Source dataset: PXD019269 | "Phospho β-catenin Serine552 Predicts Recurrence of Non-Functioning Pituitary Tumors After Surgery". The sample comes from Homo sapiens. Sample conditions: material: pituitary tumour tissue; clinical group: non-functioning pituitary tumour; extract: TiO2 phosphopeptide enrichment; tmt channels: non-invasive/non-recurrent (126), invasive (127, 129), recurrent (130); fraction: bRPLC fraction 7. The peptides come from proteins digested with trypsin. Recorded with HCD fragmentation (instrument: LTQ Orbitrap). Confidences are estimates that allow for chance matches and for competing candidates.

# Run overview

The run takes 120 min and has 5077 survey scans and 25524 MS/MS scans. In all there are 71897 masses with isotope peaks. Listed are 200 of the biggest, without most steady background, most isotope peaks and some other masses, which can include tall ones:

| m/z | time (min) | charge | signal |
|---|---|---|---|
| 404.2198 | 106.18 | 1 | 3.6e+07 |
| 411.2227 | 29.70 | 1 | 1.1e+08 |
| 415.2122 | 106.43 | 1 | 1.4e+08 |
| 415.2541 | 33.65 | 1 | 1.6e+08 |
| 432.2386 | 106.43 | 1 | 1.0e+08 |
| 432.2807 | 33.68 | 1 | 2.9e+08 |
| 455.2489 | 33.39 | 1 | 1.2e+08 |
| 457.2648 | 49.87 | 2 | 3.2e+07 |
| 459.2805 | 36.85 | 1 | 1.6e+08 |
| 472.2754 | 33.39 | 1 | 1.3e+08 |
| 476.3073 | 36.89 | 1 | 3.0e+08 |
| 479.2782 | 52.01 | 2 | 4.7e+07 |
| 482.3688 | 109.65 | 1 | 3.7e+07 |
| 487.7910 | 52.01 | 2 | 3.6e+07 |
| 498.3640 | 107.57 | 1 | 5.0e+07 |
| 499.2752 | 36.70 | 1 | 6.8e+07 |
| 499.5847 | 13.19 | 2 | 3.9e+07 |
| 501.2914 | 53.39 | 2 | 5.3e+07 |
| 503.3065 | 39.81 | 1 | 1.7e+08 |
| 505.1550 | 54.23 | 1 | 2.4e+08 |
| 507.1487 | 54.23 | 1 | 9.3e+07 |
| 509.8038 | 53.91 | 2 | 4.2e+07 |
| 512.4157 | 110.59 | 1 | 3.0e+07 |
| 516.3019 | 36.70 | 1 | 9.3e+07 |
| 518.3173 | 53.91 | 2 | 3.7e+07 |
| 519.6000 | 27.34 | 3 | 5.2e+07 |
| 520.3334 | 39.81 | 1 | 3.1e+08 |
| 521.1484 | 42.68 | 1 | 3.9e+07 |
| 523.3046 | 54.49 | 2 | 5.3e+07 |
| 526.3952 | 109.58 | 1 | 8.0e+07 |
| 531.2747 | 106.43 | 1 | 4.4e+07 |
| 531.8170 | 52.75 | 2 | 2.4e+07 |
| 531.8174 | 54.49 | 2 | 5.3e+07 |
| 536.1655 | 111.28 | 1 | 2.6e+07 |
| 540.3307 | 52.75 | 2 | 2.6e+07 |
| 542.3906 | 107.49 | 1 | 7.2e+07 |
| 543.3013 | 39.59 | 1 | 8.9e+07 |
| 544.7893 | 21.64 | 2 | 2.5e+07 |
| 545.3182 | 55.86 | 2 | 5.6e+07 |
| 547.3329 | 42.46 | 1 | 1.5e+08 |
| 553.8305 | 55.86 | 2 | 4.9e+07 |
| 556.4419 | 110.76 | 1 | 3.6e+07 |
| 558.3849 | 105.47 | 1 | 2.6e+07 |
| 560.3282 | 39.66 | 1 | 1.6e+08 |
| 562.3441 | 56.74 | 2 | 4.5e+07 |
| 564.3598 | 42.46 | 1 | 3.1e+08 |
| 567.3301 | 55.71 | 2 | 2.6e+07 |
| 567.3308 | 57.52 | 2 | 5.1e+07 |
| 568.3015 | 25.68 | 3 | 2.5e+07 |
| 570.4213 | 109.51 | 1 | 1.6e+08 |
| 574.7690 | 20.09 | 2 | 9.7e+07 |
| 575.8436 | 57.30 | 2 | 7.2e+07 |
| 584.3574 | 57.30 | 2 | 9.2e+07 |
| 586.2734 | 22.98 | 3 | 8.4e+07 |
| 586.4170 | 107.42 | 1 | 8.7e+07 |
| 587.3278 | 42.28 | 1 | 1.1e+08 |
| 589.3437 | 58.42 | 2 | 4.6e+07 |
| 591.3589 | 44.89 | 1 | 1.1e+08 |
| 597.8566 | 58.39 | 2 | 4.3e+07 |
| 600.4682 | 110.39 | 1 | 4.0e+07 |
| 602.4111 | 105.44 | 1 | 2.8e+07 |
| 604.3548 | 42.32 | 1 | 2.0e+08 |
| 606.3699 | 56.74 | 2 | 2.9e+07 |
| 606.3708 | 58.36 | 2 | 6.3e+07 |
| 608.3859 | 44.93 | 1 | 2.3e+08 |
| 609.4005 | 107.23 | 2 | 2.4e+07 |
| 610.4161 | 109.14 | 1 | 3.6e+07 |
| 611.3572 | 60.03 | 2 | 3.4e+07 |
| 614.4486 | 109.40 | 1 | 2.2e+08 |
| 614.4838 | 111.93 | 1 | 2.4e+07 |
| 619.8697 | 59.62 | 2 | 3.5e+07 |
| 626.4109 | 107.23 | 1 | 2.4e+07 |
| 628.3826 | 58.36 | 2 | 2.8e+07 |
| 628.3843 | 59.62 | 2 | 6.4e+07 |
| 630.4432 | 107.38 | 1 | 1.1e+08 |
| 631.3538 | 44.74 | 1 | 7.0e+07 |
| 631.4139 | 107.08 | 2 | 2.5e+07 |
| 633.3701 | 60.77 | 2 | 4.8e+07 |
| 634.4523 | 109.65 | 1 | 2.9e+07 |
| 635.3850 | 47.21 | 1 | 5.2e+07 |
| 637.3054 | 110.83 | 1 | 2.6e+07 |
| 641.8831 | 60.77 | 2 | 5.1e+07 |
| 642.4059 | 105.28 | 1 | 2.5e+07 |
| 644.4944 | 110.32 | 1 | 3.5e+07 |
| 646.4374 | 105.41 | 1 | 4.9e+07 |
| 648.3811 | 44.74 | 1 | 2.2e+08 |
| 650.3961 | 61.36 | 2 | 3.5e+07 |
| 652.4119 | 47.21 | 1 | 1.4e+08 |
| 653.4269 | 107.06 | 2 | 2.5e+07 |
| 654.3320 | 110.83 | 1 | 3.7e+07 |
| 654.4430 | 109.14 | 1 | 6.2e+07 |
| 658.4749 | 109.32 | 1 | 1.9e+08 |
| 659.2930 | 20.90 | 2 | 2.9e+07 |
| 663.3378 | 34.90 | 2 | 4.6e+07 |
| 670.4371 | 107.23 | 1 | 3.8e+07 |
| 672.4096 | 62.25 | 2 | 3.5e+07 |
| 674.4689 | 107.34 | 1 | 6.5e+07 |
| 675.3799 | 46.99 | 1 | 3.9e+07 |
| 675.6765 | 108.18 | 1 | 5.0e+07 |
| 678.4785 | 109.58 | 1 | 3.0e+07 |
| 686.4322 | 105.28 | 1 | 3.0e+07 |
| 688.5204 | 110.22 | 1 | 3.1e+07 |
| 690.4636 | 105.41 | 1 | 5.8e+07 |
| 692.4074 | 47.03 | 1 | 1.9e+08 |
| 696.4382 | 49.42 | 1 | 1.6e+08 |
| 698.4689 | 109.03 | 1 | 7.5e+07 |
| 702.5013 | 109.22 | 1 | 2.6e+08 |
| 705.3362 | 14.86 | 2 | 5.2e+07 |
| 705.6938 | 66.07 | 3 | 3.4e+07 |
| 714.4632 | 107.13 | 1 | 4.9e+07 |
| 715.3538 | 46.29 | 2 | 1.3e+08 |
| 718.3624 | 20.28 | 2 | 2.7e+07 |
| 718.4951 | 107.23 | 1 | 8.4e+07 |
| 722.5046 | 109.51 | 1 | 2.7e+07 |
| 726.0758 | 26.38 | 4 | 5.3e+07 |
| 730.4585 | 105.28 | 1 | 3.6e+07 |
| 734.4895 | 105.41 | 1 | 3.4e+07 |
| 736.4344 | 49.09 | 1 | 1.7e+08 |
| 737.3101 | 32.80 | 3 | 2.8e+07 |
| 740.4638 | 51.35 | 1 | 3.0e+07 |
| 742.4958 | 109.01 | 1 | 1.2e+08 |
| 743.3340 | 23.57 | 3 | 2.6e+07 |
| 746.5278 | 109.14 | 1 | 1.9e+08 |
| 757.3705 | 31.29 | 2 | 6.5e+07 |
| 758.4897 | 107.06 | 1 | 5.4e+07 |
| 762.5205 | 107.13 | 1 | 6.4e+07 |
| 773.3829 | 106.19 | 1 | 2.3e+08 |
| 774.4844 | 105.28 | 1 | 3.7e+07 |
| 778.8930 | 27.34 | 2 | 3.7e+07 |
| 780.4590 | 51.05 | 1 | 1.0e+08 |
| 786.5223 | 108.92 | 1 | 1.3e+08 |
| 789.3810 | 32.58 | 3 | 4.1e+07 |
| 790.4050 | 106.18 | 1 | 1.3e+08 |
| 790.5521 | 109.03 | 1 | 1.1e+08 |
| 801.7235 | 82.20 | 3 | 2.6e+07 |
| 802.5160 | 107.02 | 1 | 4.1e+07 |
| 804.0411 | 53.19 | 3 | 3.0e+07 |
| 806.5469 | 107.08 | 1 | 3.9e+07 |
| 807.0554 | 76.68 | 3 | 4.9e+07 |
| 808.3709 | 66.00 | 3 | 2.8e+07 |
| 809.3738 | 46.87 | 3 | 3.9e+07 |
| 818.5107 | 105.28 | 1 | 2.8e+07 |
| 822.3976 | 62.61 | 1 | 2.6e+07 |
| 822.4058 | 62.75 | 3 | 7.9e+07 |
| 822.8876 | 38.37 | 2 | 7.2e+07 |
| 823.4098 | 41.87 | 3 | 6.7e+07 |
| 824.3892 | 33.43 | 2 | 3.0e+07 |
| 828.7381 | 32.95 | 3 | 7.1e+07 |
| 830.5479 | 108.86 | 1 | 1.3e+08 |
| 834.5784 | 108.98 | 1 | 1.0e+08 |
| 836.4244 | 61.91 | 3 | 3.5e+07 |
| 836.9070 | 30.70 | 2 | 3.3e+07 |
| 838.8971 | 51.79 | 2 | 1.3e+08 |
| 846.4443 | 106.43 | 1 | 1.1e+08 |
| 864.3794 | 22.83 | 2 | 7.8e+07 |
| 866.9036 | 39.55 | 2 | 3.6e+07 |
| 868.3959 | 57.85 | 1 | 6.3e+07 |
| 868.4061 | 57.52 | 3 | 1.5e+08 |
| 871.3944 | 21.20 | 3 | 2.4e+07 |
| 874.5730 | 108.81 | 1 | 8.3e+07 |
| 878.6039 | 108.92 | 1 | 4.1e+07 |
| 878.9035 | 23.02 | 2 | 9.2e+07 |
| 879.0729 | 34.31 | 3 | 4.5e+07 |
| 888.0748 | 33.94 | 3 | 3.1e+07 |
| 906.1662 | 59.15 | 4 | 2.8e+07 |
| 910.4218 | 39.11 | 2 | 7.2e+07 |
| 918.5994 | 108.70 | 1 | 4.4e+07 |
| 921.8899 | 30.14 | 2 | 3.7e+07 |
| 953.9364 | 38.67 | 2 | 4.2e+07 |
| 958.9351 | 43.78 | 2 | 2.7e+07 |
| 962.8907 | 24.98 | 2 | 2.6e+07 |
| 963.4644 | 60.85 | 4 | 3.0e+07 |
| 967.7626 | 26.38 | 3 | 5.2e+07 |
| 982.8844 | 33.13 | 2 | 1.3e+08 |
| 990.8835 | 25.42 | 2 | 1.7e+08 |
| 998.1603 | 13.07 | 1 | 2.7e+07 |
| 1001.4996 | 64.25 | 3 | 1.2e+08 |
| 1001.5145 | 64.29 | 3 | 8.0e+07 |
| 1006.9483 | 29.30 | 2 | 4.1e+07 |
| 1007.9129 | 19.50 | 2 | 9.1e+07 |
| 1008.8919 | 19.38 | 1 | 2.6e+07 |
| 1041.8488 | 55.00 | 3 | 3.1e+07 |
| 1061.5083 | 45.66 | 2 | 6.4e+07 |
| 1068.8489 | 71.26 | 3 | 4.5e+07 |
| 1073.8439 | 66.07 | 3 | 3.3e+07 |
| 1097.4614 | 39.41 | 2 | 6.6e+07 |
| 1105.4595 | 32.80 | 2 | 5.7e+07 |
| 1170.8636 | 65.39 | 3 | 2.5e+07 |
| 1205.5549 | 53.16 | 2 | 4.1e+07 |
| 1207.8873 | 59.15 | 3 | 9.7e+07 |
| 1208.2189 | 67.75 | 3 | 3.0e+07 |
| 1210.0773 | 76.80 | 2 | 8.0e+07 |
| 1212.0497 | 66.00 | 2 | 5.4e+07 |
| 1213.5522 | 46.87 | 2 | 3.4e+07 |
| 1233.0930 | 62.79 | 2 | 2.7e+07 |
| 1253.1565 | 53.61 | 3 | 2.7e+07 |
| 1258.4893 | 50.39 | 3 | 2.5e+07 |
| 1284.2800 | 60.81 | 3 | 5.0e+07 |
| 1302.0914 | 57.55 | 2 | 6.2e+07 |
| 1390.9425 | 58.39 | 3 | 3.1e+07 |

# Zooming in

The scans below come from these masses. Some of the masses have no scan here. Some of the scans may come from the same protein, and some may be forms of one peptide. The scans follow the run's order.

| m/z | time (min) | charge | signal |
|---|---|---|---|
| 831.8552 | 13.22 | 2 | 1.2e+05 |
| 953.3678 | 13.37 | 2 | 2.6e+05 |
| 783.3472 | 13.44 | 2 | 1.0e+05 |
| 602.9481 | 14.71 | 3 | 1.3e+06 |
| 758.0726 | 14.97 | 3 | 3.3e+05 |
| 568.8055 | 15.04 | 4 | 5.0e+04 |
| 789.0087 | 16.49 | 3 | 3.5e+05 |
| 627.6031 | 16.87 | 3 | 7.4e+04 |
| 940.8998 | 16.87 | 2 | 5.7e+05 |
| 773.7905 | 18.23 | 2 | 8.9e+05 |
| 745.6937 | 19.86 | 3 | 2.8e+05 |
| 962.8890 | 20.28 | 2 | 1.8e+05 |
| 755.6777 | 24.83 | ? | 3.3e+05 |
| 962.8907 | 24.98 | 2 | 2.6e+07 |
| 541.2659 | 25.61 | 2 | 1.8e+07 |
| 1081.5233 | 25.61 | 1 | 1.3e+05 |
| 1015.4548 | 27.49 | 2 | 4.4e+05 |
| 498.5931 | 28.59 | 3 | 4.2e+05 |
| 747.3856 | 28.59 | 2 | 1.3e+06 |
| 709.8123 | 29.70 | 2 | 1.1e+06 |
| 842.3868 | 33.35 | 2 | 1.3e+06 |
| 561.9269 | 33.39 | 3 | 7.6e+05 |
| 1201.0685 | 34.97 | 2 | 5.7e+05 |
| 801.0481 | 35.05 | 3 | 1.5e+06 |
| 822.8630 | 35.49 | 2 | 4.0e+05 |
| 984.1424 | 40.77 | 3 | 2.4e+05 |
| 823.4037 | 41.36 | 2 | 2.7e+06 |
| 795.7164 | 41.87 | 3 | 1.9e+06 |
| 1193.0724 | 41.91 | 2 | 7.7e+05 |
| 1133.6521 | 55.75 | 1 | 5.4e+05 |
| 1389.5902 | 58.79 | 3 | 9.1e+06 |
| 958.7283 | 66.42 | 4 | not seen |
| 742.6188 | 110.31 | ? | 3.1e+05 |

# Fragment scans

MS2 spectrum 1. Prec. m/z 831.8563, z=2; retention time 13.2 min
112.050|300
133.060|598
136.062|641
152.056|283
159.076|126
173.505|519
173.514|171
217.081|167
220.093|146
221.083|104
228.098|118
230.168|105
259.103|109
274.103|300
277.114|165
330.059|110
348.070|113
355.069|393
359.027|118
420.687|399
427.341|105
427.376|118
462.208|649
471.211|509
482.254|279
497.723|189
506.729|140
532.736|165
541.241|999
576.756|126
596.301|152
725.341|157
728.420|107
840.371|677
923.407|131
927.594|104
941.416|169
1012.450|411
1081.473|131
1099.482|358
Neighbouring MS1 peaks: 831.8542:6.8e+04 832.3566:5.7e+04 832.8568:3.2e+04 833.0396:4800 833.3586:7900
Assigned peaks: 133.060 = y1+; 159.076 = AS internal; 217.081 = DT internal; 220.093 = y2+; 230.168 = whole tag; 259.103 = y3-H2O+; 274.103 = SEG internal; 277.114 = y3+; 482.254 = b2+; 497.723 = b7-H2O++; 506.729 = b7++; 541.241 = b8-H2O++; 576.756 = b9-H2O++; 596.301 = b3+; 725.341 = b4+; 840.371 = b5+; 923.407 = b6-H2O+; 941.416 = b6+; 1012.450 = b7+; 1081.473 = b8-H2O+; 1099.482 = b8+
Rank 1: [TMT6plex]-HDNEDTASASEGSN
Estimated confidence: 0.99
Source protein: Syndetin (VPS50, Q96JG6)

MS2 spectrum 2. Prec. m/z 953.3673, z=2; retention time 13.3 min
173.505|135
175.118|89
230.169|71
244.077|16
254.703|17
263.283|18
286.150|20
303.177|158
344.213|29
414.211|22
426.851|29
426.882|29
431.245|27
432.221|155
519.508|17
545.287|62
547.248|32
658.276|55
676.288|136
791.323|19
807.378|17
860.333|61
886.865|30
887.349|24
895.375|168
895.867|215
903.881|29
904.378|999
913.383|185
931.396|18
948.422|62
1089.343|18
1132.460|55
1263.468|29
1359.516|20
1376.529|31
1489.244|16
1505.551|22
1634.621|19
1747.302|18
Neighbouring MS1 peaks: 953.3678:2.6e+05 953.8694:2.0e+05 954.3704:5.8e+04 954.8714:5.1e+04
Assigned peaks: 175.118 = y1+; 230.169 = whole tag; 286.150 = y2-NH3+; 303.177 = y2+; 344.213 = b1+; 414.211 = y3-H2O+; 431.245 = b2+; 432.221 = y3+; 545.287 = b3+; 547.248 = y4+; 658.276 = y5-H2O+; 676.288 = y5+; 791.323 = y6+; 860.333 = y7-H3PO4+; 904.378 = p-H3PO4++; 931.396 = b7-NH3+; 948.422 = b7+; 1132.460 = b9-H3PO4+; 1263.468 = y11-H3PO4+; 1376.529 = b11-H3PO4+
Rank 1: [TMT6plex]-NSNSNSDS[Phospho]DEDEQR
Estimated confidence: 0.99
Source protein: RNA polymerase-associated protein CTR9 homolog (CTR9, Q6PD62)

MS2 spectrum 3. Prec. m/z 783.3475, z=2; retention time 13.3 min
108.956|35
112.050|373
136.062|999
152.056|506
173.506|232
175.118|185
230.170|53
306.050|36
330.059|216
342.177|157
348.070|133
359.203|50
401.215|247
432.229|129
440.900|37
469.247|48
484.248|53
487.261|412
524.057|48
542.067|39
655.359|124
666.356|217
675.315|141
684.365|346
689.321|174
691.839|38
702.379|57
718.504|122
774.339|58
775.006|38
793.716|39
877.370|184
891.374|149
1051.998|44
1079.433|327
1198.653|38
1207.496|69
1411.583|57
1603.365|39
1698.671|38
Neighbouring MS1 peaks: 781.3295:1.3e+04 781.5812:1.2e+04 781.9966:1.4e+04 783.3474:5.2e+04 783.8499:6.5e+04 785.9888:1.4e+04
Assigned peaks: 175.118 = y1+; 230.170 = whole tag; 342.177 = y3-NH3+; 359.203 = y3+; 432.229 = b2+; 469.247 = y4-H2O+; 487.261 = y4+; 675.315 = b4+; 689.321 = y6+; 774.339 = p-H2O++; 877.370 = b6+; 891.374 = y8+; 1079.433 = b8+; 1207.496 = b9+
Rank 1: [TMT6plex]-SDQDSDSDQPSR
Estimated confidence: 0.99
Source protein: RNA polymerase-associated protein CTR9 homolog (CTR9, Q6PD62)

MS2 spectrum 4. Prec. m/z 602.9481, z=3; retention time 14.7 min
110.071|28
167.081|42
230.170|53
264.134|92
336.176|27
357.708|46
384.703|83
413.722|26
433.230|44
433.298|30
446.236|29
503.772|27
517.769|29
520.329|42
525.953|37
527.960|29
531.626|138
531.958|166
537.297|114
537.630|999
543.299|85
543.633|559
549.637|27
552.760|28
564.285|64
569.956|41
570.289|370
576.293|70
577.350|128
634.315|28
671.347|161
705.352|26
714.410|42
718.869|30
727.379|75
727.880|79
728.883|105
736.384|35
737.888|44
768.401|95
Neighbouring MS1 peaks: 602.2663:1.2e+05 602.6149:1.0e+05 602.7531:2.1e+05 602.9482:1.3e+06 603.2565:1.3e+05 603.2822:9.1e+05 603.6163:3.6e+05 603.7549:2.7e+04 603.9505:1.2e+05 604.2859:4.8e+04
Assigned peaks: 110.071 = Imm-H; 230.170 = whole tag; 357.708 = y5++; 433.298 = y2+; 520.329 = y3+; 570.289 = p-H3PO4+++; 577.350 = y4+; 714.410 = y5+
Rank 1: [TMT6plex]-S[Phospho]ASRS[Phospho]GSAHGSGK[TMT6plex]
Estimated confidence: 0.25
Runners-up: [TMT6plex]-S[Phospho]ASRSGS[Phospho]AHGSGK[TMT6plex] (0.15); [TMT6plex]-S[Phospho]AS[Phospho]RSGSAHGSGK[TMT6plex] (0.15); [TMT6plex]-SASRS[Phospho]GS[Phospho]AHGSGK[TMT6plex] (0.10)
Source protein: Transformer-2 protein homolog beta (TRA2B, P62995), if the peptide is right

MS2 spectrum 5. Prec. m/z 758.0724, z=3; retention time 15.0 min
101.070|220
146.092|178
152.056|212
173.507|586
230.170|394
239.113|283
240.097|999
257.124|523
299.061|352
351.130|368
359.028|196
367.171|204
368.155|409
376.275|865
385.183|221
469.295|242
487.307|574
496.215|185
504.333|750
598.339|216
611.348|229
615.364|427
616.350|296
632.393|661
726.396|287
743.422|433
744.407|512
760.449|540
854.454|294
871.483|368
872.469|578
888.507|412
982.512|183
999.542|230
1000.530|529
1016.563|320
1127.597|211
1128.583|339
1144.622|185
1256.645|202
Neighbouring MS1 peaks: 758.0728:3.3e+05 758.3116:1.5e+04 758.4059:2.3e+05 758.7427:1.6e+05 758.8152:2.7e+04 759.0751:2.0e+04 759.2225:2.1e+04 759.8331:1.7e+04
Assigned peaks: 101.070 = Imm-Q; 230.170 = whole tag; 257.124 = QQ internal; 376.275 = y1+; 385.183 = QQQ internal; 469.295 = b2-H2O+; 487.307 = b2+; 504.333 = y2+; 598.339 = b3-H2O+; 615.364 = y3-NH3+; 616.350 = b3+; 632.393 = y3+; 726.396 = b4-H2O+; 743.422 = y4-NH3+; 744.407 = b4+; 760.449 = y4+; 854.454 = b5-H2O+; 871.483 = y5-NH3+; 872.469 = b5+; 888.507 = y5+; 982.512 = b6-H2O+; 999.542 = y6-NH3+; 1000.530 = b6+; 1016.563 = y6+; 1127.597 = y7-NH3+; 1128.583 = b7+; 1144.622 = y7+; 1256.645 = b8+
Rank 1: EK[TMT6plex]EQQQQQQQQQQK[TMT6plex]
Estimated confidence: 0.99
Source protein: ATP-binding cassette sub-family F member 1 (ABCF1, Q8NE71)

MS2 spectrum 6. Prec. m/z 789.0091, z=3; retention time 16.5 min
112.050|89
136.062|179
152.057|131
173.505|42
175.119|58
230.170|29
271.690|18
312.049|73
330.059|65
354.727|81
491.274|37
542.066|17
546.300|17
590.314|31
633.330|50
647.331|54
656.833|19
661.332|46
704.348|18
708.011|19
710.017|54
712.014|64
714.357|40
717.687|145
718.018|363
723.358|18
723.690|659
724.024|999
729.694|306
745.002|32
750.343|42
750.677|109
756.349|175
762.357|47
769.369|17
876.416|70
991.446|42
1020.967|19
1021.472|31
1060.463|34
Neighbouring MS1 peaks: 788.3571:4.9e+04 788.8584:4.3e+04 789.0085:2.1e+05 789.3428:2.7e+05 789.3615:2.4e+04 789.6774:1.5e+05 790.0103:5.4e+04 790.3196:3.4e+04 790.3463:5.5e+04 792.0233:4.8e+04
Assigned peaks: 175.119 = y1+; 230.170 = whole tag; 271.690 = b2++; 354.727 = b4-H3PO4++; 491.274 = b7-H3PO4++; 546.300 = y5+; 633.330 = y6+; 756.349 = p-H3PO4+++; 876.416 = y8+; 991.446 = y9+; 1060.463 = y10-H3PO4+
Rank 1: [TMT6plex]-RRPS[Phospho]GSEQS[Phospho]DNESVQSGR
Estimated confidence: 0.80
Runners-up: [TMT6plex]-RRPSGS[Phospho]EQS[Phospho]DNESVQSGR (0.05)
Source protein: RNA polymerase-associated protein CTR9 homolog (CTR9, Q6PD62)

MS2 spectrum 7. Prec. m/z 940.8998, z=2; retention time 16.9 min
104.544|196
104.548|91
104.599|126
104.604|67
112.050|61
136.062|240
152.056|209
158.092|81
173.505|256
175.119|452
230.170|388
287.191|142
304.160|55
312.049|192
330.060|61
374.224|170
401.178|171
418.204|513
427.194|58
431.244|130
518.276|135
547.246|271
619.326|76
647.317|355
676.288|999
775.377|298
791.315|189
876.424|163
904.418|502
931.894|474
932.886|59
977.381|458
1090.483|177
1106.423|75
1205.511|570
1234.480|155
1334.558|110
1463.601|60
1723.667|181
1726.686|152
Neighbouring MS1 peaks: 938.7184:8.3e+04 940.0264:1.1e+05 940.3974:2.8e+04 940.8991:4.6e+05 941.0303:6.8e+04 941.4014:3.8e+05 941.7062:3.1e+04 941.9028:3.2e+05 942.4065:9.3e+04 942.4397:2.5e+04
Assigned peaks: 158.092 = y1-NH3+; 175.119 = y1+; 230.170 = whole tag; 287.191 = b1+; 304.160 = y2+; 374.224 = b2+; 401.178 = y4-NH3+; 418.204 = y4+; 431.244 = b3+; 518.276 = b4+; 547.246 = y5+; 619.326 = a5+; 647.317 = b5+; 676.288 = y6+; 775.377 = b6+; 791.315 = y7+; 876.424 = a7+; 904.418 = b7+; 931.894 = p-H2O++; 977.381 = y9+; 1090.483 = b9+; 1106.423 = y10+; 1205.511 = b10+; 1234.480 = y11+; 1334.558 = b11+; 1463.601 = b12+
Rank 1: [TMT6plex]-GSGSEQEGEDEEGGER
Estimated confidence: 0.99
Source protein: RNA polymerase-associated protein CTR9 homolog (CTR9, Q6PD62)

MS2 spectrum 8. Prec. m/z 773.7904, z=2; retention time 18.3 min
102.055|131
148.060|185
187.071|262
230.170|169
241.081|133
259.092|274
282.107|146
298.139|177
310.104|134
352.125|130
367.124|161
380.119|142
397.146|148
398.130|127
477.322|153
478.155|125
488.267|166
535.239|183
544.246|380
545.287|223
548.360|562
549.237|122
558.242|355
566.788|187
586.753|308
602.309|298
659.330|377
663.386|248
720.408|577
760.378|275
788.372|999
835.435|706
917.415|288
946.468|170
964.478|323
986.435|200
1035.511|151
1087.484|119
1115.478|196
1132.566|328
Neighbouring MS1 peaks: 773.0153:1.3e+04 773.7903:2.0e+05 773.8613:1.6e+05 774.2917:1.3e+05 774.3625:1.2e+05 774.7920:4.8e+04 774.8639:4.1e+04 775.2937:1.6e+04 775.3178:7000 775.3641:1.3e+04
Assigned peaks: 102.055 = Imm-E; 148.060 = y1+; 230.170 = whole tag; 259.092 = y2-H2O+; 488.267 = b4+; 545.287 = b5+; 602.309 = b6+; 659.330 = b7+; 760.378 = a8+; 788.372 = b8+; 917.415 = b9+; 986.435 = b10-H3PO4+; 1115.478 = b11-H3PO4+
Rank 1: [TMT6plex]-GGGSGGGEES[Phospho]EGEE
Estimated confidence: 0.99
Source protein: Transcriptional regulator protein Pur-beta (PURB, Q96QR8)

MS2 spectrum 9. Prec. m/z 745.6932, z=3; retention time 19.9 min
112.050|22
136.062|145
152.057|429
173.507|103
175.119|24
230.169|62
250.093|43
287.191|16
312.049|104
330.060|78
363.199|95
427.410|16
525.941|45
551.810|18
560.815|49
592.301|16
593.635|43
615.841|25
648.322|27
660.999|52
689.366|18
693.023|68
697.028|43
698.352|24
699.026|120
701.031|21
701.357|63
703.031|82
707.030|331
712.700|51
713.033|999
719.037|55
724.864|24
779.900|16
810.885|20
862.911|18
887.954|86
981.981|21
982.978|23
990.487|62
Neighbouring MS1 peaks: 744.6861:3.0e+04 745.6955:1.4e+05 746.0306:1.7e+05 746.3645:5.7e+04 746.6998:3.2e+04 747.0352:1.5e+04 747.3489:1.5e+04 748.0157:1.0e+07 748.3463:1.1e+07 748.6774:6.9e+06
Assigned peaks: 175.119 = y1+; 230.169 = whole tag; 287.191 = b1+; 363.199 = y3+; 551.810 = y7-H2O++; 560.815 = y7++; 689.366 = b5+; 713.033 = p-H3PO4+++; 724.864 = y11-H3PO4++; 887.954 = b13-H3PO4++; 981.981 = b15-H3PO4++
Rank 1: [TMT6plex]-GVSSES[Phospho]SGDREK[TMT6plex]DSTR
Estimated confidence: 0.40
Runners-up: [TMT6plex]-GVSSESS[Phospho]GDREK[TMT6plex]DSTR (0.35)
Source protein: Splicing factor 3B subunit 2 (SF3B2, Q13435), if the peptide is right

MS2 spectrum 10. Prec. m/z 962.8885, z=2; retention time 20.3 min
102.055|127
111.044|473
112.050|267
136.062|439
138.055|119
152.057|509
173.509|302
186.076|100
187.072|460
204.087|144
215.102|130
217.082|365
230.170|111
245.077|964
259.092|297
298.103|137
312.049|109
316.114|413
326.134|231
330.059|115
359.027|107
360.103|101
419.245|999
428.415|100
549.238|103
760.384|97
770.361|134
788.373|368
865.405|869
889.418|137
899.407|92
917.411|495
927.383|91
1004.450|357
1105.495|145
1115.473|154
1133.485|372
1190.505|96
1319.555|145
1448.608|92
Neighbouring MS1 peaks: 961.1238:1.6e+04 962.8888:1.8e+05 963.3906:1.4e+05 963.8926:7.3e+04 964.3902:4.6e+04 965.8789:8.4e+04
Assigned peaks: 102.055 = Imm-E; 230.170 = whole tag; 245.077 = y2-H2O+; 298.103 = GEE-H2O internal; 316.114 = GEE internal; 360.103 = y3-H2O+; 770.361 = b8-H2O+; 788.373 = b8+; 889.418 = a9+; 899.407 = b9-H2O+; 917.411 = b9+; 1004.450 = b10+; 1105.495 = a11+; 1115.473 = b11-H2O+; 1133.485 = b11+; 1190.505 = b12+; 1319.555 = b13+; 1448.608 = b14+
Rank 1: [TMT6plex]-GGGSGGGEESEGEEVDED
Estimated confidence: 0.90
Source protein: Transcriptional regulator protein Pur-beta (PURB, Q96QR8)

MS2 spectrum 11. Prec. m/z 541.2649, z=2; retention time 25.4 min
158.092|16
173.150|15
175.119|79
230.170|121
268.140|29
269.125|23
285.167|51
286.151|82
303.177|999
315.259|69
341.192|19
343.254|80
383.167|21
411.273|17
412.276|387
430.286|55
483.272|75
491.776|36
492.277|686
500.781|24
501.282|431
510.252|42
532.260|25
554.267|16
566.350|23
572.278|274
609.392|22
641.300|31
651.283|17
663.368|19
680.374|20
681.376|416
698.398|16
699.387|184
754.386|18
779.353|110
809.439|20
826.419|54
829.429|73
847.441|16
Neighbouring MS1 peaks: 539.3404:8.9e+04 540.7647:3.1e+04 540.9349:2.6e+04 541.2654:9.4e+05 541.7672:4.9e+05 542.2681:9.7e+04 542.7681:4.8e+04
Assigned peaks: 158.092 = y1-NH3+; 175.119 = y1+; 230.170 = whole tag; 285.167 = y2-H2O+; 286.151 = y2-NH3+; 303.177 = y2+; 315.259 = a1+; 343.254 = b1+; 412.276 = b2-H3PO4+; 492.277 = p-H3PO4++; 510.252 = b2+; 532.260 = p-H2O++; 554.267 = y5-H2O+; 566.350 = b4-H3PO4+; 572.278 = y5+; 641.300 = y6-H3PO4+; 681.376 = b5-H3PO4+; 779.353 = b5+; 809.439 = b6-H3PO4+
Rank 1: [TMT6plex]-IS[Phospho]PGDQR
Estimated confidence: 0.99
Source protein: Neural proliferation differentiation and control protein 1 (NPDC1, Q9NQX5)

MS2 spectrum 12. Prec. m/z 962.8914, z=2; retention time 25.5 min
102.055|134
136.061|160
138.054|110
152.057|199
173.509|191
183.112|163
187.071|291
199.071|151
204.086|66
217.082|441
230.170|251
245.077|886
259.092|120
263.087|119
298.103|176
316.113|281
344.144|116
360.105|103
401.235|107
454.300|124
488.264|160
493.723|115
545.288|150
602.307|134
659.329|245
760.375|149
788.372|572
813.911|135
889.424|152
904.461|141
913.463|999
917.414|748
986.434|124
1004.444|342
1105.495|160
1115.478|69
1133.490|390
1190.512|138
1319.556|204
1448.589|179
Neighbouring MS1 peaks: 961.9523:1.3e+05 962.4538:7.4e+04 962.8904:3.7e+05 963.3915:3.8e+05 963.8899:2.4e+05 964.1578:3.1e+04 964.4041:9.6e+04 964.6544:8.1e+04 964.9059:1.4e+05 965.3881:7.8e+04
The same precursor as scan 10, but 5 min later. The peaks in common include scan 10's b8+, b9+, b10+, b11+, b12+, b13+ and b14+.
Assigned peaks: 102.055 = Imm-E; 187.071 = GE internal; 199.071 = ES-H2O internal; 217.082 = ES internal; 230.170 = whole tag; 245.077 = y2-H2O+; 259.092 = EE internal; 263.087 = y2+; 298.103 = GEE-H2O internal; 316.113 = GEE internal; 344.144 = EVD internal; 360.105 = y3-H2O+; 401.235 = b3+; 488.264 = b4+; 545.288 = b5+; 602.307 = b6+; 659.329 = b7+; 760.375 = a8+; 788.372 = b8+; 889.424 = a9+; 917.414 = b9+; 986.434 = b10-H2O+; 1004.444 = b10+; 1105.495 = a11+; 1115.478 = b11-H2O+; 1133.490 = b11+; 1190.512 = b12+; 1319.556 = b13+; 1448.589 = b14+
Rank 1: [TMT6plex]-GGGSGGGEESEGEEVDED
Estimated confidence: 0.99
Source protein: Transcriptional regulator protein Pur-beta (PURB, Q96QR8)

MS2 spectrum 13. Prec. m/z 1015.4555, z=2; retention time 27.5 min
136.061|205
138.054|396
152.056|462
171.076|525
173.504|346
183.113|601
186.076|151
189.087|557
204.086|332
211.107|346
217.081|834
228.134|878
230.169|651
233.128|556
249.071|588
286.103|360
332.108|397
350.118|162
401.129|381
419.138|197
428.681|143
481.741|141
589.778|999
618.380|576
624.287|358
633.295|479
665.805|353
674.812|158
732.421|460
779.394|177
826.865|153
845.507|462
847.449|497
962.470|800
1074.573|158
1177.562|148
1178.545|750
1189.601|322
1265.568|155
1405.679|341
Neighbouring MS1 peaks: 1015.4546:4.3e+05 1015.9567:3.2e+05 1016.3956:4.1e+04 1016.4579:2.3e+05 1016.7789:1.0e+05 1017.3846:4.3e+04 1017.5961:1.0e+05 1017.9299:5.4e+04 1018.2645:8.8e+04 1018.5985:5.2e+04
Assigned peaks: none
Rank 1: none found

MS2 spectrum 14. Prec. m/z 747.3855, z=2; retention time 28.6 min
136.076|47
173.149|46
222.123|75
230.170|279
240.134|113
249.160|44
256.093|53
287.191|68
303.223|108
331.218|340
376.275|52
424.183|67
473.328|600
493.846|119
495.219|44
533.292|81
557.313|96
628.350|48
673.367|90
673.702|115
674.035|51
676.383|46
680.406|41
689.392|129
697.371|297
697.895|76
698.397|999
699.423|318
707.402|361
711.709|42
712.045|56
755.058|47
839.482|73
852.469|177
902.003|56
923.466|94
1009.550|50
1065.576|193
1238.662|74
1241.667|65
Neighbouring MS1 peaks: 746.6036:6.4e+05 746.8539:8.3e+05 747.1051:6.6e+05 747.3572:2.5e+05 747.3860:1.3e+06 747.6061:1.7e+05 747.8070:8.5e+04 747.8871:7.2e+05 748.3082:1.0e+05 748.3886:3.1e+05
Assigned peaks: 230.170 = whole tag; 303.223 = a1+; 331.218 = b1+; 376.275 = y1+; 473.328 = y2+; 533.292 = y8-H3PO4++; 557.313 = b3+; 628.350 = b4+; 697.371 = b5-H3PO4+; 698.397 = p-H3PO4++; 699.423 = y4+; 839.482 = y6-H3PO4+; 923.466 = b7-H3PO4+; 1065.576 = y8-H3PO4+
Rank 1: [TMT6plex]-TPEAS[Phospho]PEPK[TMT6plex]
Estimated confidence: 0.99
Source protein: 26S proteasome non-ATPase regulatory subunit 1 (PSMD1, Q99460)

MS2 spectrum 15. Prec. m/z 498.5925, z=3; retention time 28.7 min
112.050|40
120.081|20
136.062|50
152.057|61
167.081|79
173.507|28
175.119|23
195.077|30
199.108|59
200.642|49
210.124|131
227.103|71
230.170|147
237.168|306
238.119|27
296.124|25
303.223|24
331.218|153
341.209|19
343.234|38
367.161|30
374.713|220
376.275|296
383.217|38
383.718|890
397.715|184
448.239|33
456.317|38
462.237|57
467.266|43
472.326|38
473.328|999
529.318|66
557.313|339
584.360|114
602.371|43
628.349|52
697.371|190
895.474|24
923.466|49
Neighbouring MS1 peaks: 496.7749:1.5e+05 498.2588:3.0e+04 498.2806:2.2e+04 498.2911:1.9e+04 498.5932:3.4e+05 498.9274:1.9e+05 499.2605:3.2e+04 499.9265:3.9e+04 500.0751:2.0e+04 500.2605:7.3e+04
The same neutral mass as scan 14, at another charge and at about the same time. Shared peaks include that scan's b1+, b3+, b4+, y1+ and y2+.
Assigned peaks: 199.108 = PE-CO internal; 227.103 = PE internal; 230.170 = whole tag; 237.168 = y2++; 303.223 = a1+; 331.218 = b1+; 341.209 = y4-H2O++; 376.275 = y1+; 473.328 = y2+; 529.318 = a3+; 557.313 = b3+; 584.360 = y3-H2O+; 602.371 = y3+; 628.349 = b4+; 697.371 = b5-H3PO4+; 923.466 = b7-H3PO4+
Rank 1: [TMT6plex]-TPEAS[Phospho]PEPK[TMT6plex]
Estimated confidence: 0.99
Source protein: 26S proteasome non-ATPase regulatory subunit 1 (PSMD1, Q99460)

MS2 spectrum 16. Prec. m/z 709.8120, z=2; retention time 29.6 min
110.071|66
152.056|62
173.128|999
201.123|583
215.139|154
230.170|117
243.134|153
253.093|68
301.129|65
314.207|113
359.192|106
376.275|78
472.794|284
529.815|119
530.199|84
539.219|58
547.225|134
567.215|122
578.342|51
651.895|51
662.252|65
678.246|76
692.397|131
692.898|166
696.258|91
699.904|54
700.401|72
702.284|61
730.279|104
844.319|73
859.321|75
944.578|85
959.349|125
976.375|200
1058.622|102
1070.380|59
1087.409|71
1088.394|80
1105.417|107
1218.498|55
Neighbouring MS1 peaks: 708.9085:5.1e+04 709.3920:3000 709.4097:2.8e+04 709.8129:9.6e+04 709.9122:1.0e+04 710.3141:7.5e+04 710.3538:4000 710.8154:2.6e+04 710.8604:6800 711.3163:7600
Assigned peaks: none
Rank 1: no reliable match

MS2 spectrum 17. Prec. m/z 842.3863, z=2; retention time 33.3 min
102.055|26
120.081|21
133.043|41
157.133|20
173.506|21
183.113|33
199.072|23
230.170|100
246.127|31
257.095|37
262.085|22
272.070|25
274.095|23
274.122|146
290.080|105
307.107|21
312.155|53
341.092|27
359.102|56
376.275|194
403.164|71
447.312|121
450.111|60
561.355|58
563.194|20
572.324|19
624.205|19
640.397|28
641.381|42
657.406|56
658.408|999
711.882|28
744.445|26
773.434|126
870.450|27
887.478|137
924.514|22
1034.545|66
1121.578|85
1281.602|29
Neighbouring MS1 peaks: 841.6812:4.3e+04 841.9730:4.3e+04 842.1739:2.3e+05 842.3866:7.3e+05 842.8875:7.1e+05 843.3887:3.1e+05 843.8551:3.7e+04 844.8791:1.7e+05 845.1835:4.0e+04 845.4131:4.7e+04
Assigned peaks: 102.055 = Imm-E; 120.081 = Imm-F; 133.043 = Imm-C(cam); 230.170 = whole tag; 246.127 = a2+; 262.085 = C[Carbamidomethyl]E-CO internal; 272.070 = C[Carbamidomethyl]E-H2O internal; 274.122 = b2+; 290.080 = C[Carbamidomethyl]E internal; 376.275 = y1+; 403.164 = b3+; 447.312 = y2+; 450.111 = C[Carbamidomethyl]EC[Carbamidomethyl] internal; 561.355 = y3+; 563.194 = b4+; 640.397 = y4-H2O+; 641.381 = y4-NH3+; 658.408 = y4+; 773.434 = y5+; 870.450 = y6-NH3+; 887.478 = y6+; 1034.545 = y7+; 1121.578 = y8+; 1281.602 = y9+
Rank 1: LC[Carbamidomethyl]EC[Carbamidomethyl]SFNDPNAK[TMT6plex]
Estimated confidence: 0.99
Source protein: Zinc finger RNA-binding protein (ZFR, Q96KR1)

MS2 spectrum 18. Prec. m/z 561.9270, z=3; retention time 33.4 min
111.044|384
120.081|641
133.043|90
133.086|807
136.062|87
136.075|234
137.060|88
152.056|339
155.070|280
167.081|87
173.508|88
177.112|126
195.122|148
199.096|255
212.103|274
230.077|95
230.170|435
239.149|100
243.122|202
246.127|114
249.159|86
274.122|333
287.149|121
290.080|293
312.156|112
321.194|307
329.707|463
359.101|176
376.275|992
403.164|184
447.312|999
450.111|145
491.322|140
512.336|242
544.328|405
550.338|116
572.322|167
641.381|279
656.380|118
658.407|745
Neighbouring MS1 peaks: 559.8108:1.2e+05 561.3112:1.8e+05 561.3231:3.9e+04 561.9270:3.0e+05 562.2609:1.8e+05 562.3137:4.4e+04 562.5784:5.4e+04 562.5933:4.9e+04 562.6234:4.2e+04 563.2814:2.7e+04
Same neutral mass as scan 17, in a different charge state and at about the same time. The peaks in common include scan 17's b2+, b3+, y1+, y2+ and y4+.
Assigned peaks: 120.081 = Imm-F; 133.043 = Imm-C(cam); 212.103 = PN internal; 230.077 = ND internal; 230.170 = whole tag; 246.127 = a2+; 274.122 = b2+; 290.080 = C[Carbamidomethyl]E internal; 321.194 = y4-NH3++; 329.707 = y4++; 376.275 = y1+; 403.164 = b3+; 447.312 = y2+; 450.111 = C[Carbamidomethyl]EC[Carbamidomethyl] internal; 544.328 = y3-NH3+; 641.381 = y4-NH3+; 658.407 = y4+
Rank 1: LC[Carbamidomethyl]EC[Carbamidomethyl]SFNDPNAK[TMT6plex]
Estimated confidence: 0.80
Source protein: Zinc finger RNA-binding protein (ZFR, Q96KR1), if the peptide is right

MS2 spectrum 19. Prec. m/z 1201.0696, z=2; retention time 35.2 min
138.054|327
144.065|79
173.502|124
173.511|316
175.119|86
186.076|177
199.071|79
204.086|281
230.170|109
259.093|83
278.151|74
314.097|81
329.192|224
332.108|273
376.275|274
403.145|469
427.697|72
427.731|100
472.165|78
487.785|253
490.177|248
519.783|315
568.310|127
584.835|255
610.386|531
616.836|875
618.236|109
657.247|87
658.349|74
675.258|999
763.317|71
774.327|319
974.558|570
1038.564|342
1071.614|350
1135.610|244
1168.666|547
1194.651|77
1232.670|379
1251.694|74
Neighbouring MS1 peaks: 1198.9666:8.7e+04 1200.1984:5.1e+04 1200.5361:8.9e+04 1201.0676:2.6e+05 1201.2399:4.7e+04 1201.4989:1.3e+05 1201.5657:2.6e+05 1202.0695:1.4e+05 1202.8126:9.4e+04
Assigned peaks: 199.071 = b2-H2O+; 230.170 = whole tag; 314.097 = b3-H2O+; 332.108 = b3+; 376.275 = y1+; 403.145 = b4+; 472.165 = b5-H2O+; 490.177 = b5+; 610.386 = y3+; 618.236 = b6+; 657.247 = b7-H2O+; 658.349 = y10-H3PO4++; 675.258 = b7+; 774.327 = b8+; 974.558 = y7-CH4SO+; 1038.564 = y7+; 1071.614 = y8-CH4SO+; 1135.610 = y8+; 1168.666 = y9-CH4SO+; 1232.670 = y9+
Rank 1: [Acetyl]-SSDASQGVITT[Phospho]PPPPSM[Oxidation]PHK[TMT6plex]
Estimated confidence: 0.95
Source protein: Gamma-adducin (ADD3, Q9UEY8)

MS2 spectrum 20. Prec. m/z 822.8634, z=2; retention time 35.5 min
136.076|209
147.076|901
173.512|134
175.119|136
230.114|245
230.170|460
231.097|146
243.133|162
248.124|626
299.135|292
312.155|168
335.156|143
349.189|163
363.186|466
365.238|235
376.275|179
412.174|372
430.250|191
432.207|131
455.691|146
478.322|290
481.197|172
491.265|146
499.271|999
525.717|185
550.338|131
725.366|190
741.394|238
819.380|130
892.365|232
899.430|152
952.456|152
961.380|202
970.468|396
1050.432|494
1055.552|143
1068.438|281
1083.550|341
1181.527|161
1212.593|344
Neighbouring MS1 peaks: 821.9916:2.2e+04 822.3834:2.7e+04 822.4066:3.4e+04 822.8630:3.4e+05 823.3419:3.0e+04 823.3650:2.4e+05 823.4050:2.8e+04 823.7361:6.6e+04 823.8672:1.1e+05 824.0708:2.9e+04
Assigned peaks: 147.076 = y1+; 230.114 = y2-H2O+; 230.170 = whole tag; 231.097 = y2-NH3+; 243.133 = IE internal; 248.124 = y2+; 335.156 = y3+; 430.250 = b2+; 499.271 = b3-H3PO4+; 725.366 = b5-H3PO4+; 892.365 = b6-H2O+; 899.430 = b7-H3PO4+; 970.468 = b8-H3PO4+; 1050.432 = b8-H2O+; 1068.438 = b8+; 1083.550 = b9-H3PO4+; 1181.527 = b9+; 1212.593 = b10-H3PO4+
Rank 1: [TMT6plex]-AES[Phospho]PESSAIESTQ
Estimated confidence: 0.99
Source protein: Sister chromatid cohesion protein PDS5 homolog B (PDS5B, Q9NTI5)

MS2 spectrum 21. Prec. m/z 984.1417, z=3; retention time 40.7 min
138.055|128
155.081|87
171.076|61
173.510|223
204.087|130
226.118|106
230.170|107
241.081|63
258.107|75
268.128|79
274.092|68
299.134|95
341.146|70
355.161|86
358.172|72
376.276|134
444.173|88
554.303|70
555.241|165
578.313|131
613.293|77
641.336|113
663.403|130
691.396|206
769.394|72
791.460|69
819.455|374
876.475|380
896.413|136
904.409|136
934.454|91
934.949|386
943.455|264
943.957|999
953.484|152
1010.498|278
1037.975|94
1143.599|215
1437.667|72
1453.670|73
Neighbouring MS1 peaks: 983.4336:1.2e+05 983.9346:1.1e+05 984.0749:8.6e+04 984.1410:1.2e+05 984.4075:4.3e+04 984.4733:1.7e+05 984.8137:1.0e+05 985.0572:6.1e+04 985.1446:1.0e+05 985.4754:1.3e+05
Assigned peaks: 226.118 = GPA internal; 230.170 = whole tag; 258.107 = P[Oxidation]GS internal; 268.128 = GPP[Oxidation] internal; 299.134 = GPSG internal; 341.146 = GP[Oxidation]P[Oxidation]G internal; 554.303 = y6+; 578.313 = b4+; 641.336 = y7+; 663.403 = a5+; 691.396 = b5+; 769.394 = y9+; 791.460 = a6+; 819.455 = b6+; 876.475 = b7+; 904.409 = y20++; 953.484 = y11+; 1010.498 = y12+; 1037.975 = y23++; 1143.599 = b10+; 1437.667 = y16+
Rank 1: [TMT6plex]-GFSGLQGPP[Oxidation]GP[Oxidation]P[Oxidation]GSP[Oxidation]GEQGPSGASGPAGPR
Estimated confidence: 0.35
Source protein: Collagen alpha-1(I) chain (COL1A1, P02452), if the peptide is right

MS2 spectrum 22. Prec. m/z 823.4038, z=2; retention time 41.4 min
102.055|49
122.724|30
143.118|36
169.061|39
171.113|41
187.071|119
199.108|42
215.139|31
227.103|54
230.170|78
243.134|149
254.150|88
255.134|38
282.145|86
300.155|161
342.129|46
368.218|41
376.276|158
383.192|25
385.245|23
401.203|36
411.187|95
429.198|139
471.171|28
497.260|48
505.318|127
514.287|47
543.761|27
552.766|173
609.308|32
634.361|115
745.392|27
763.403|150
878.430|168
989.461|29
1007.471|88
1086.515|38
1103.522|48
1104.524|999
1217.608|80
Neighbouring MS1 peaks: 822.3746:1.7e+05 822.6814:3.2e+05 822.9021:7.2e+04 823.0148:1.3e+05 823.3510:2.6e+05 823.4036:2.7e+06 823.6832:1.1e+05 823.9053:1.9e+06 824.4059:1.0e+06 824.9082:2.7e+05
Assigned peaks: 102.055 = a1+; 143.118 = GL-CO internal; 169.061 = b2-H2O+; 171.113 = GL internal; 187.071 = b2+; 199.108 = PE-CO internal; 215.139 = LE-CO internal; 227.103 = PE internal; 230.170 = whole tag; 243.134 = LE internal; 282.145 = b3-H2O+; 300.155 = b3+; 342.129 = PED internal; 376.276 = y1+; 401.203 = a4+; 411.187 = b4-H2O+; 429.198 = b4+; 471.171 = PEDE internal; 505.318 = y2+; 543.761 = y7-H2O++; 552.766 = y7++; 609.308 = y8++; 634.361 = y3+; 745.392 = y4-H2O+; 763.403 = y4+; 878.430 = y5+; 989.461 = y6-H2O+; 1007.471 = y6+; 1086.515 = y7-H2O+; 1104.524 = y7+; 1217.608 = y8+
Rank 1: EGLELPEDEEEK[TMT6plex]
Estimated confidence: 0.99
Source protein: Heat shock protein HSP 90-alpha (HSP90AA1, P07900) (or a close relative)

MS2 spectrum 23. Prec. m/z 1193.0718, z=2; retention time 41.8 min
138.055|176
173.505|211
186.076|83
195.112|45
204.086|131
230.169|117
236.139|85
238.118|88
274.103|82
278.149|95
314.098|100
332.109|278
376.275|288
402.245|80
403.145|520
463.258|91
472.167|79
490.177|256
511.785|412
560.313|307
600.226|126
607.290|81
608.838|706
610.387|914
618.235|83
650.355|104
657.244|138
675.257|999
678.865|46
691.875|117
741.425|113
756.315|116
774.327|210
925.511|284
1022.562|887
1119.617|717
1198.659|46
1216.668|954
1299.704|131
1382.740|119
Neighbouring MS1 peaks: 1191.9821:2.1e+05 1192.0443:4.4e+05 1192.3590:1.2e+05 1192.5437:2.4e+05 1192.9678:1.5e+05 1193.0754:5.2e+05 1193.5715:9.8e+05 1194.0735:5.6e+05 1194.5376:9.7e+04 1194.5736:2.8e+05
Compared with scan 19, the neutral mass is about 16.00 Da lighter. Shared peaks include scan 19's b3+, b4+, b5+, b6+, b7+, b8+, y1+ and y3+. Shifted by that mass: that scan's y7+ to 1022.562, y8+ to 1119.617, y9+ to 1216.668.
Assigned peaks: 195.112 = PP internal; 230.169 = whole tag; 274.103 = SDA internal; 314.098 = b3-H2O+; 332.109 = b3+; 376.275 = y1+; 403.145 = b4+; 472.167 = b5-H2O+; 490.177 = b5+; 600.226 = b6-H2O+; 607.290 = PPPPSM internal; 610.387 = y3+; 618.235 = b6+; 650.355 = y10-H3PO4++; 657.244 = b7-H2O+; 675.257 = b7+; 741.425 = y4+; 756.315 = b8-H2O+; 774.327 = b8+; 925.511 = y6+; 1022.562 = y7+; 1119.617 = y8+; 1198.659 = y9-H2O+; 1216.668 = y9+; 1299.704 = y10-H3PO4+
Rank 1: [Acetyl]-SSDASQGVITT[Phospho]PPPPSMPHK[TMT6plex]
Estimated confidence: 0.98
Source protein: Gamma-adducin (ADD3, Q9UEY8)

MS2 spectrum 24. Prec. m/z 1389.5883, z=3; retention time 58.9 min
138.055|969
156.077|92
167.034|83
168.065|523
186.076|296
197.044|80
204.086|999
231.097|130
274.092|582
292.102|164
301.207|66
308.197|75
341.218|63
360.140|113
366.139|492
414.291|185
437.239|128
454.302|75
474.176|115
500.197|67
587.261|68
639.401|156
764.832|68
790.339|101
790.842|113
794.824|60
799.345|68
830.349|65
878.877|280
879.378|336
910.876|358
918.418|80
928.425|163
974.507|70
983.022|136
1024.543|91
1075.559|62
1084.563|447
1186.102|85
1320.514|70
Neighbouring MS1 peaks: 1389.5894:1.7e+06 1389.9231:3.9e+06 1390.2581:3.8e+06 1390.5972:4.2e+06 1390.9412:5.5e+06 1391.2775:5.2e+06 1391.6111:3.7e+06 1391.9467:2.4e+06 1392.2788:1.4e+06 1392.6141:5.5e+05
Assigned peaks: 341.218 = b4+; 454.302 = b5+; 878.877 = y16-CH4SO++; 879.378 = y16-CH4SO++ 13C; 910.876 = y16++; 918.418 = y8-CH4SO+; 928.425 = b9+; 1320.514 = y12-CH4SO+
Rank 1: LGLGIDEDDPTADDTSAAVTEEMPPLEGDDDTSRM[Oxidation]EEVD
Estimated confidence: 0.40
Runners-up: LGLGIDEDDPTADDTSAAVTEEMP[Oxidation]PLEGDDDTSRMEEVD (0.10); LGLGIDEDDPTADDTSAAVTEEMPP[Oxidation]LEGDDDTSRMEEVD (0.10)
Source protein: Heat shock protein HSP 90-alpha (HSP90AA1, P07900), if the peptide is right

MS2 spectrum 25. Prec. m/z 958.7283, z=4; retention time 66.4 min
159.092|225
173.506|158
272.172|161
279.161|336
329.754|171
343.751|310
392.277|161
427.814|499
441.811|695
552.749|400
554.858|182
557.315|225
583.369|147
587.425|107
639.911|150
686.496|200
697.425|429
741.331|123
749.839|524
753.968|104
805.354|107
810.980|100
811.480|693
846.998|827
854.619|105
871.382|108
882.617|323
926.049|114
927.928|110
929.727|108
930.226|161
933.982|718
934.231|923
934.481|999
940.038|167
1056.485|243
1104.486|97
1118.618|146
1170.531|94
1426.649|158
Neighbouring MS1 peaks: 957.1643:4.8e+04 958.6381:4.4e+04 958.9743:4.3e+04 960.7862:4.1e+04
Assigned peaks: 159.092 = Imm-W; 272.172 = y2+; 279.161 = y4++; 343.751 = b2++; 392.277 = b3++; 441.811 = b4++; 552.749 = y9++; 554.858 = b6++; 557.315 = y4+; 583.369 = b7++; 587.425 = b1+; 639.911 = b8++; 686.496 = b2+; 697.425 = b9++; 749.839 = y13-H3PO4++; 753.968 = b10++; 811.480 = b11++; 846.998 = b12++; 854.619 = a4+; 871.382 = y7-NH3+; 882.617 = b4+; 927.928 = y16-H3PO4++; 933.982 = p-H3PO4++++; 934.231 = p-H3PO4++++ 13C; 934.481 = p-H3PO4++++ 13C2; 940.038 = b13++; 1056.485 = y18-H3PO4++; 1104.486 = y9+; 1170.531 = y20-H3PO4++
Rank 1: [TMT6plex]-K[TMT6plex]VPVPEGLDLDAWINEPLS[Phospho]DSESEDERPR with an M+1 precursor
Estimated confidence: 0.98
Source protein: AP-3 complex subunit delta-1 (AP3D1, O14617)

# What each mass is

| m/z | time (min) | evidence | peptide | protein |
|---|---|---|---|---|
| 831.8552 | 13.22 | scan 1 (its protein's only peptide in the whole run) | [TMT6plex]-HDNEDTASASEGSN | VPS50 (rests on one peptide) |
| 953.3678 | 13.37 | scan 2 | [TMT6plex]-NSNSNSDS[Phospho]DEDEQR | CTR9 |
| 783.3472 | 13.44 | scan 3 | [TMT6plex]-SDQDSDSDQPSR | CTR9 |
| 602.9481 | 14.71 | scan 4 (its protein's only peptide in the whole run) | [TMT6plex]-S[Phospho]ASRS[Phospho]GSAHGSGK[TMT6plex] (only a guess) | TRA2B, if the peptide is right (rests on one peptide) |
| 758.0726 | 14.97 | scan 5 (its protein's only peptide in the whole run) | EK[TMT6plex]EQQQQQQQQQQK[TMT6plex] | ABCF1 (rests on one peptide) |
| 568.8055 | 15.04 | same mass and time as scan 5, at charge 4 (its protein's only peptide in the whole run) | EK[TMT6plex]EQQQQQQQQQQK[TMT6plex] | ABCF1 (rests on one peptide) |
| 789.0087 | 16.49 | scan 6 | [TMT6plex]-RRPS[Phospho]GSEQS[Phospho]DNESVQSGR (site uncertain) | CTR9 |
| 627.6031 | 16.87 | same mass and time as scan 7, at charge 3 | [TMT6plex]-GSGSEQEGEDEEGGER | CTR9 |
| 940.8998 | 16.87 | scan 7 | [TMT6plex]-GSGSEQEGEDEEGGER | CTR9 |
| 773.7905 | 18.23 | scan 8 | [TMT6plex]-GGGSGGGEES[Phospho]EGEE | PURB |
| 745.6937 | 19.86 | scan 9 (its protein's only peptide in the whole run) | [TMT6plex]-GVSSES[Phospho]SGDREK[TMT6plex]DSTR (only a guess) | SF3B2, if the peptide is right (rests on one peptide) |
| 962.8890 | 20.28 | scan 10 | [TMT6plex]-GGGSGGGEESEGEEVDED | PURB |
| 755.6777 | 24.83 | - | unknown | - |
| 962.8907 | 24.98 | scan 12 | [TMT6plex]-GGGSGGGEESEGEEVDED | PURB |
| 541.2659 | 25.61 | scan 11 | [TMT6plex]-IS[Phospho]PGDQR | NPDC1 |
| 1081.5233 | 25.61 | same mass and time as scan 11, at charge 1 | [TMT6plex]-IS[Phospho]PGDQR | NPDC1 |
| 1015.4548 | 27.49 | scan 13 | unknown | - |
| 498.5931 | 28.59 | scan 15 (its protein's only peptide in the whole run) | [TMT6plex]-TPEAS[Phospho]PEPK[TMT6plex] | PSMD1 (rests on one peptide) |
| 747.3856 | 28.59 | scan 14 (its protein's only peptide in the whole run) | [TMT6plex]-TPEAS[Phospho]PEPK[TMT6plex] | PSMD1 (rests on one peptide) |
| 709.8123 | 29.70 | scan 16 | unknown | - |
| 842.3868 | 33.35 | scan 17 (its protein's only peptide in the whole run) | LC[Carbamidomethyl]EC[Carbamidomethyl]SFNDPNAK[TMT6plex] | ZFR (rests on one peptide) |
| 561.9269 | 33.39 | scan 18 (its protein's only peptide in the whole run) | LC[Carbamidomethyl]EC[Carbamidomethyl]SFNDPNAK[TMT6plex] (uncertain) | ZFR, if the peptide is right (rests on one peptide) |
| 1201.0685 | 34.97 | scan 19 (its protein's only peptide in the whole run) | [Acetyl]-SSDASQGVITT[Phospho]PPPPSM[Oxidation]PHK[TMT6plex] | ADD3 (rests on one peptide) |
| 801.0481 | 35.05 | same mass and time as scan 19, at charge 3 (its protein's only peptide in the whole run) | [Acetyl]-SSDASQGVITT[Phospho]PPPPSM[Oxidation]PHK[TMT6plex] | ADD3 (rests on one peptide) |
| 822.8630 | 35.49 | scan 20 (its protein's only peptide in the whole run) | [TMT6plex]-AES[Phospho]PESSAIESTQ | PDS5B (rests on one peptide) |
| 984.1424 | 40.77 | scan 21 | [TMT6plex]-GFSGLQGPP[Oxidation]GP[Oxidation]P[Oxidation]GSP[Oxidation]GEQGPSGASGPAGPR (only a guess) | COL1A1, if the peptide is right |
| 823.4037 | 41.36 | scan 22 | EGLELPEDEEEK[TMT6plex] | HSP90AA1 (or a close relative) |
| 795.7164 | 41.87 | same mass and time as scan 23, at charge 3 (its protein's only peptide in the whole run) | [Acetyl]-SSDASQGVITT[Phospho]PPPPSMPHK[TMT6plex] | ADD3 (rests on one peptide) |
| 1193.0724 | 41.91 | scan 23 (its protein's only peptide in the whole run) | [Acetyl]-SSDASQGVITT[Phospho]PPPPSMPHK[TMT6plex] | ADD3 (rests on one peptide) |
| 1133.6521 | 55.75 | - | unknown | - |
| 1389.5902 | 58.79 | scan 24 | LGLGIDEDDPTADDTSAAVTEEMPPLEGDDDTSRM[Oxidation]EEVD (only a guess) | HSP90AA1, if the peptide is right |
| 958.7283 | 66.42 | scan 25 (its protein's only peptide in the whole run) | [TMT6plex]-K[TMT6plex]VPVPEGLDLDAWINEPLS[Phospho]DSESEDERPR with an M+1 precursor | AP3D1 (rests on one peptide) |
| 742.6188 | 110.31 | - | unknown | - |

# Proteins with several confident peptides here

- Scans 2, 3, 6 and 7: 4 peptides of RNA polymerase-associated protein CTR9 homolog (CTR9, Q6PD62). These scans cover residues 940-955, 1036-1049, 1081-1092 and 1094-1111 of its 1173 residues.
- Scans 8, 10 and 12: 2 peptides of Transcriptional regulator protein Pur-beta (PURB, Q96QR8). These scans cover residues 295-312 of its 312 residues.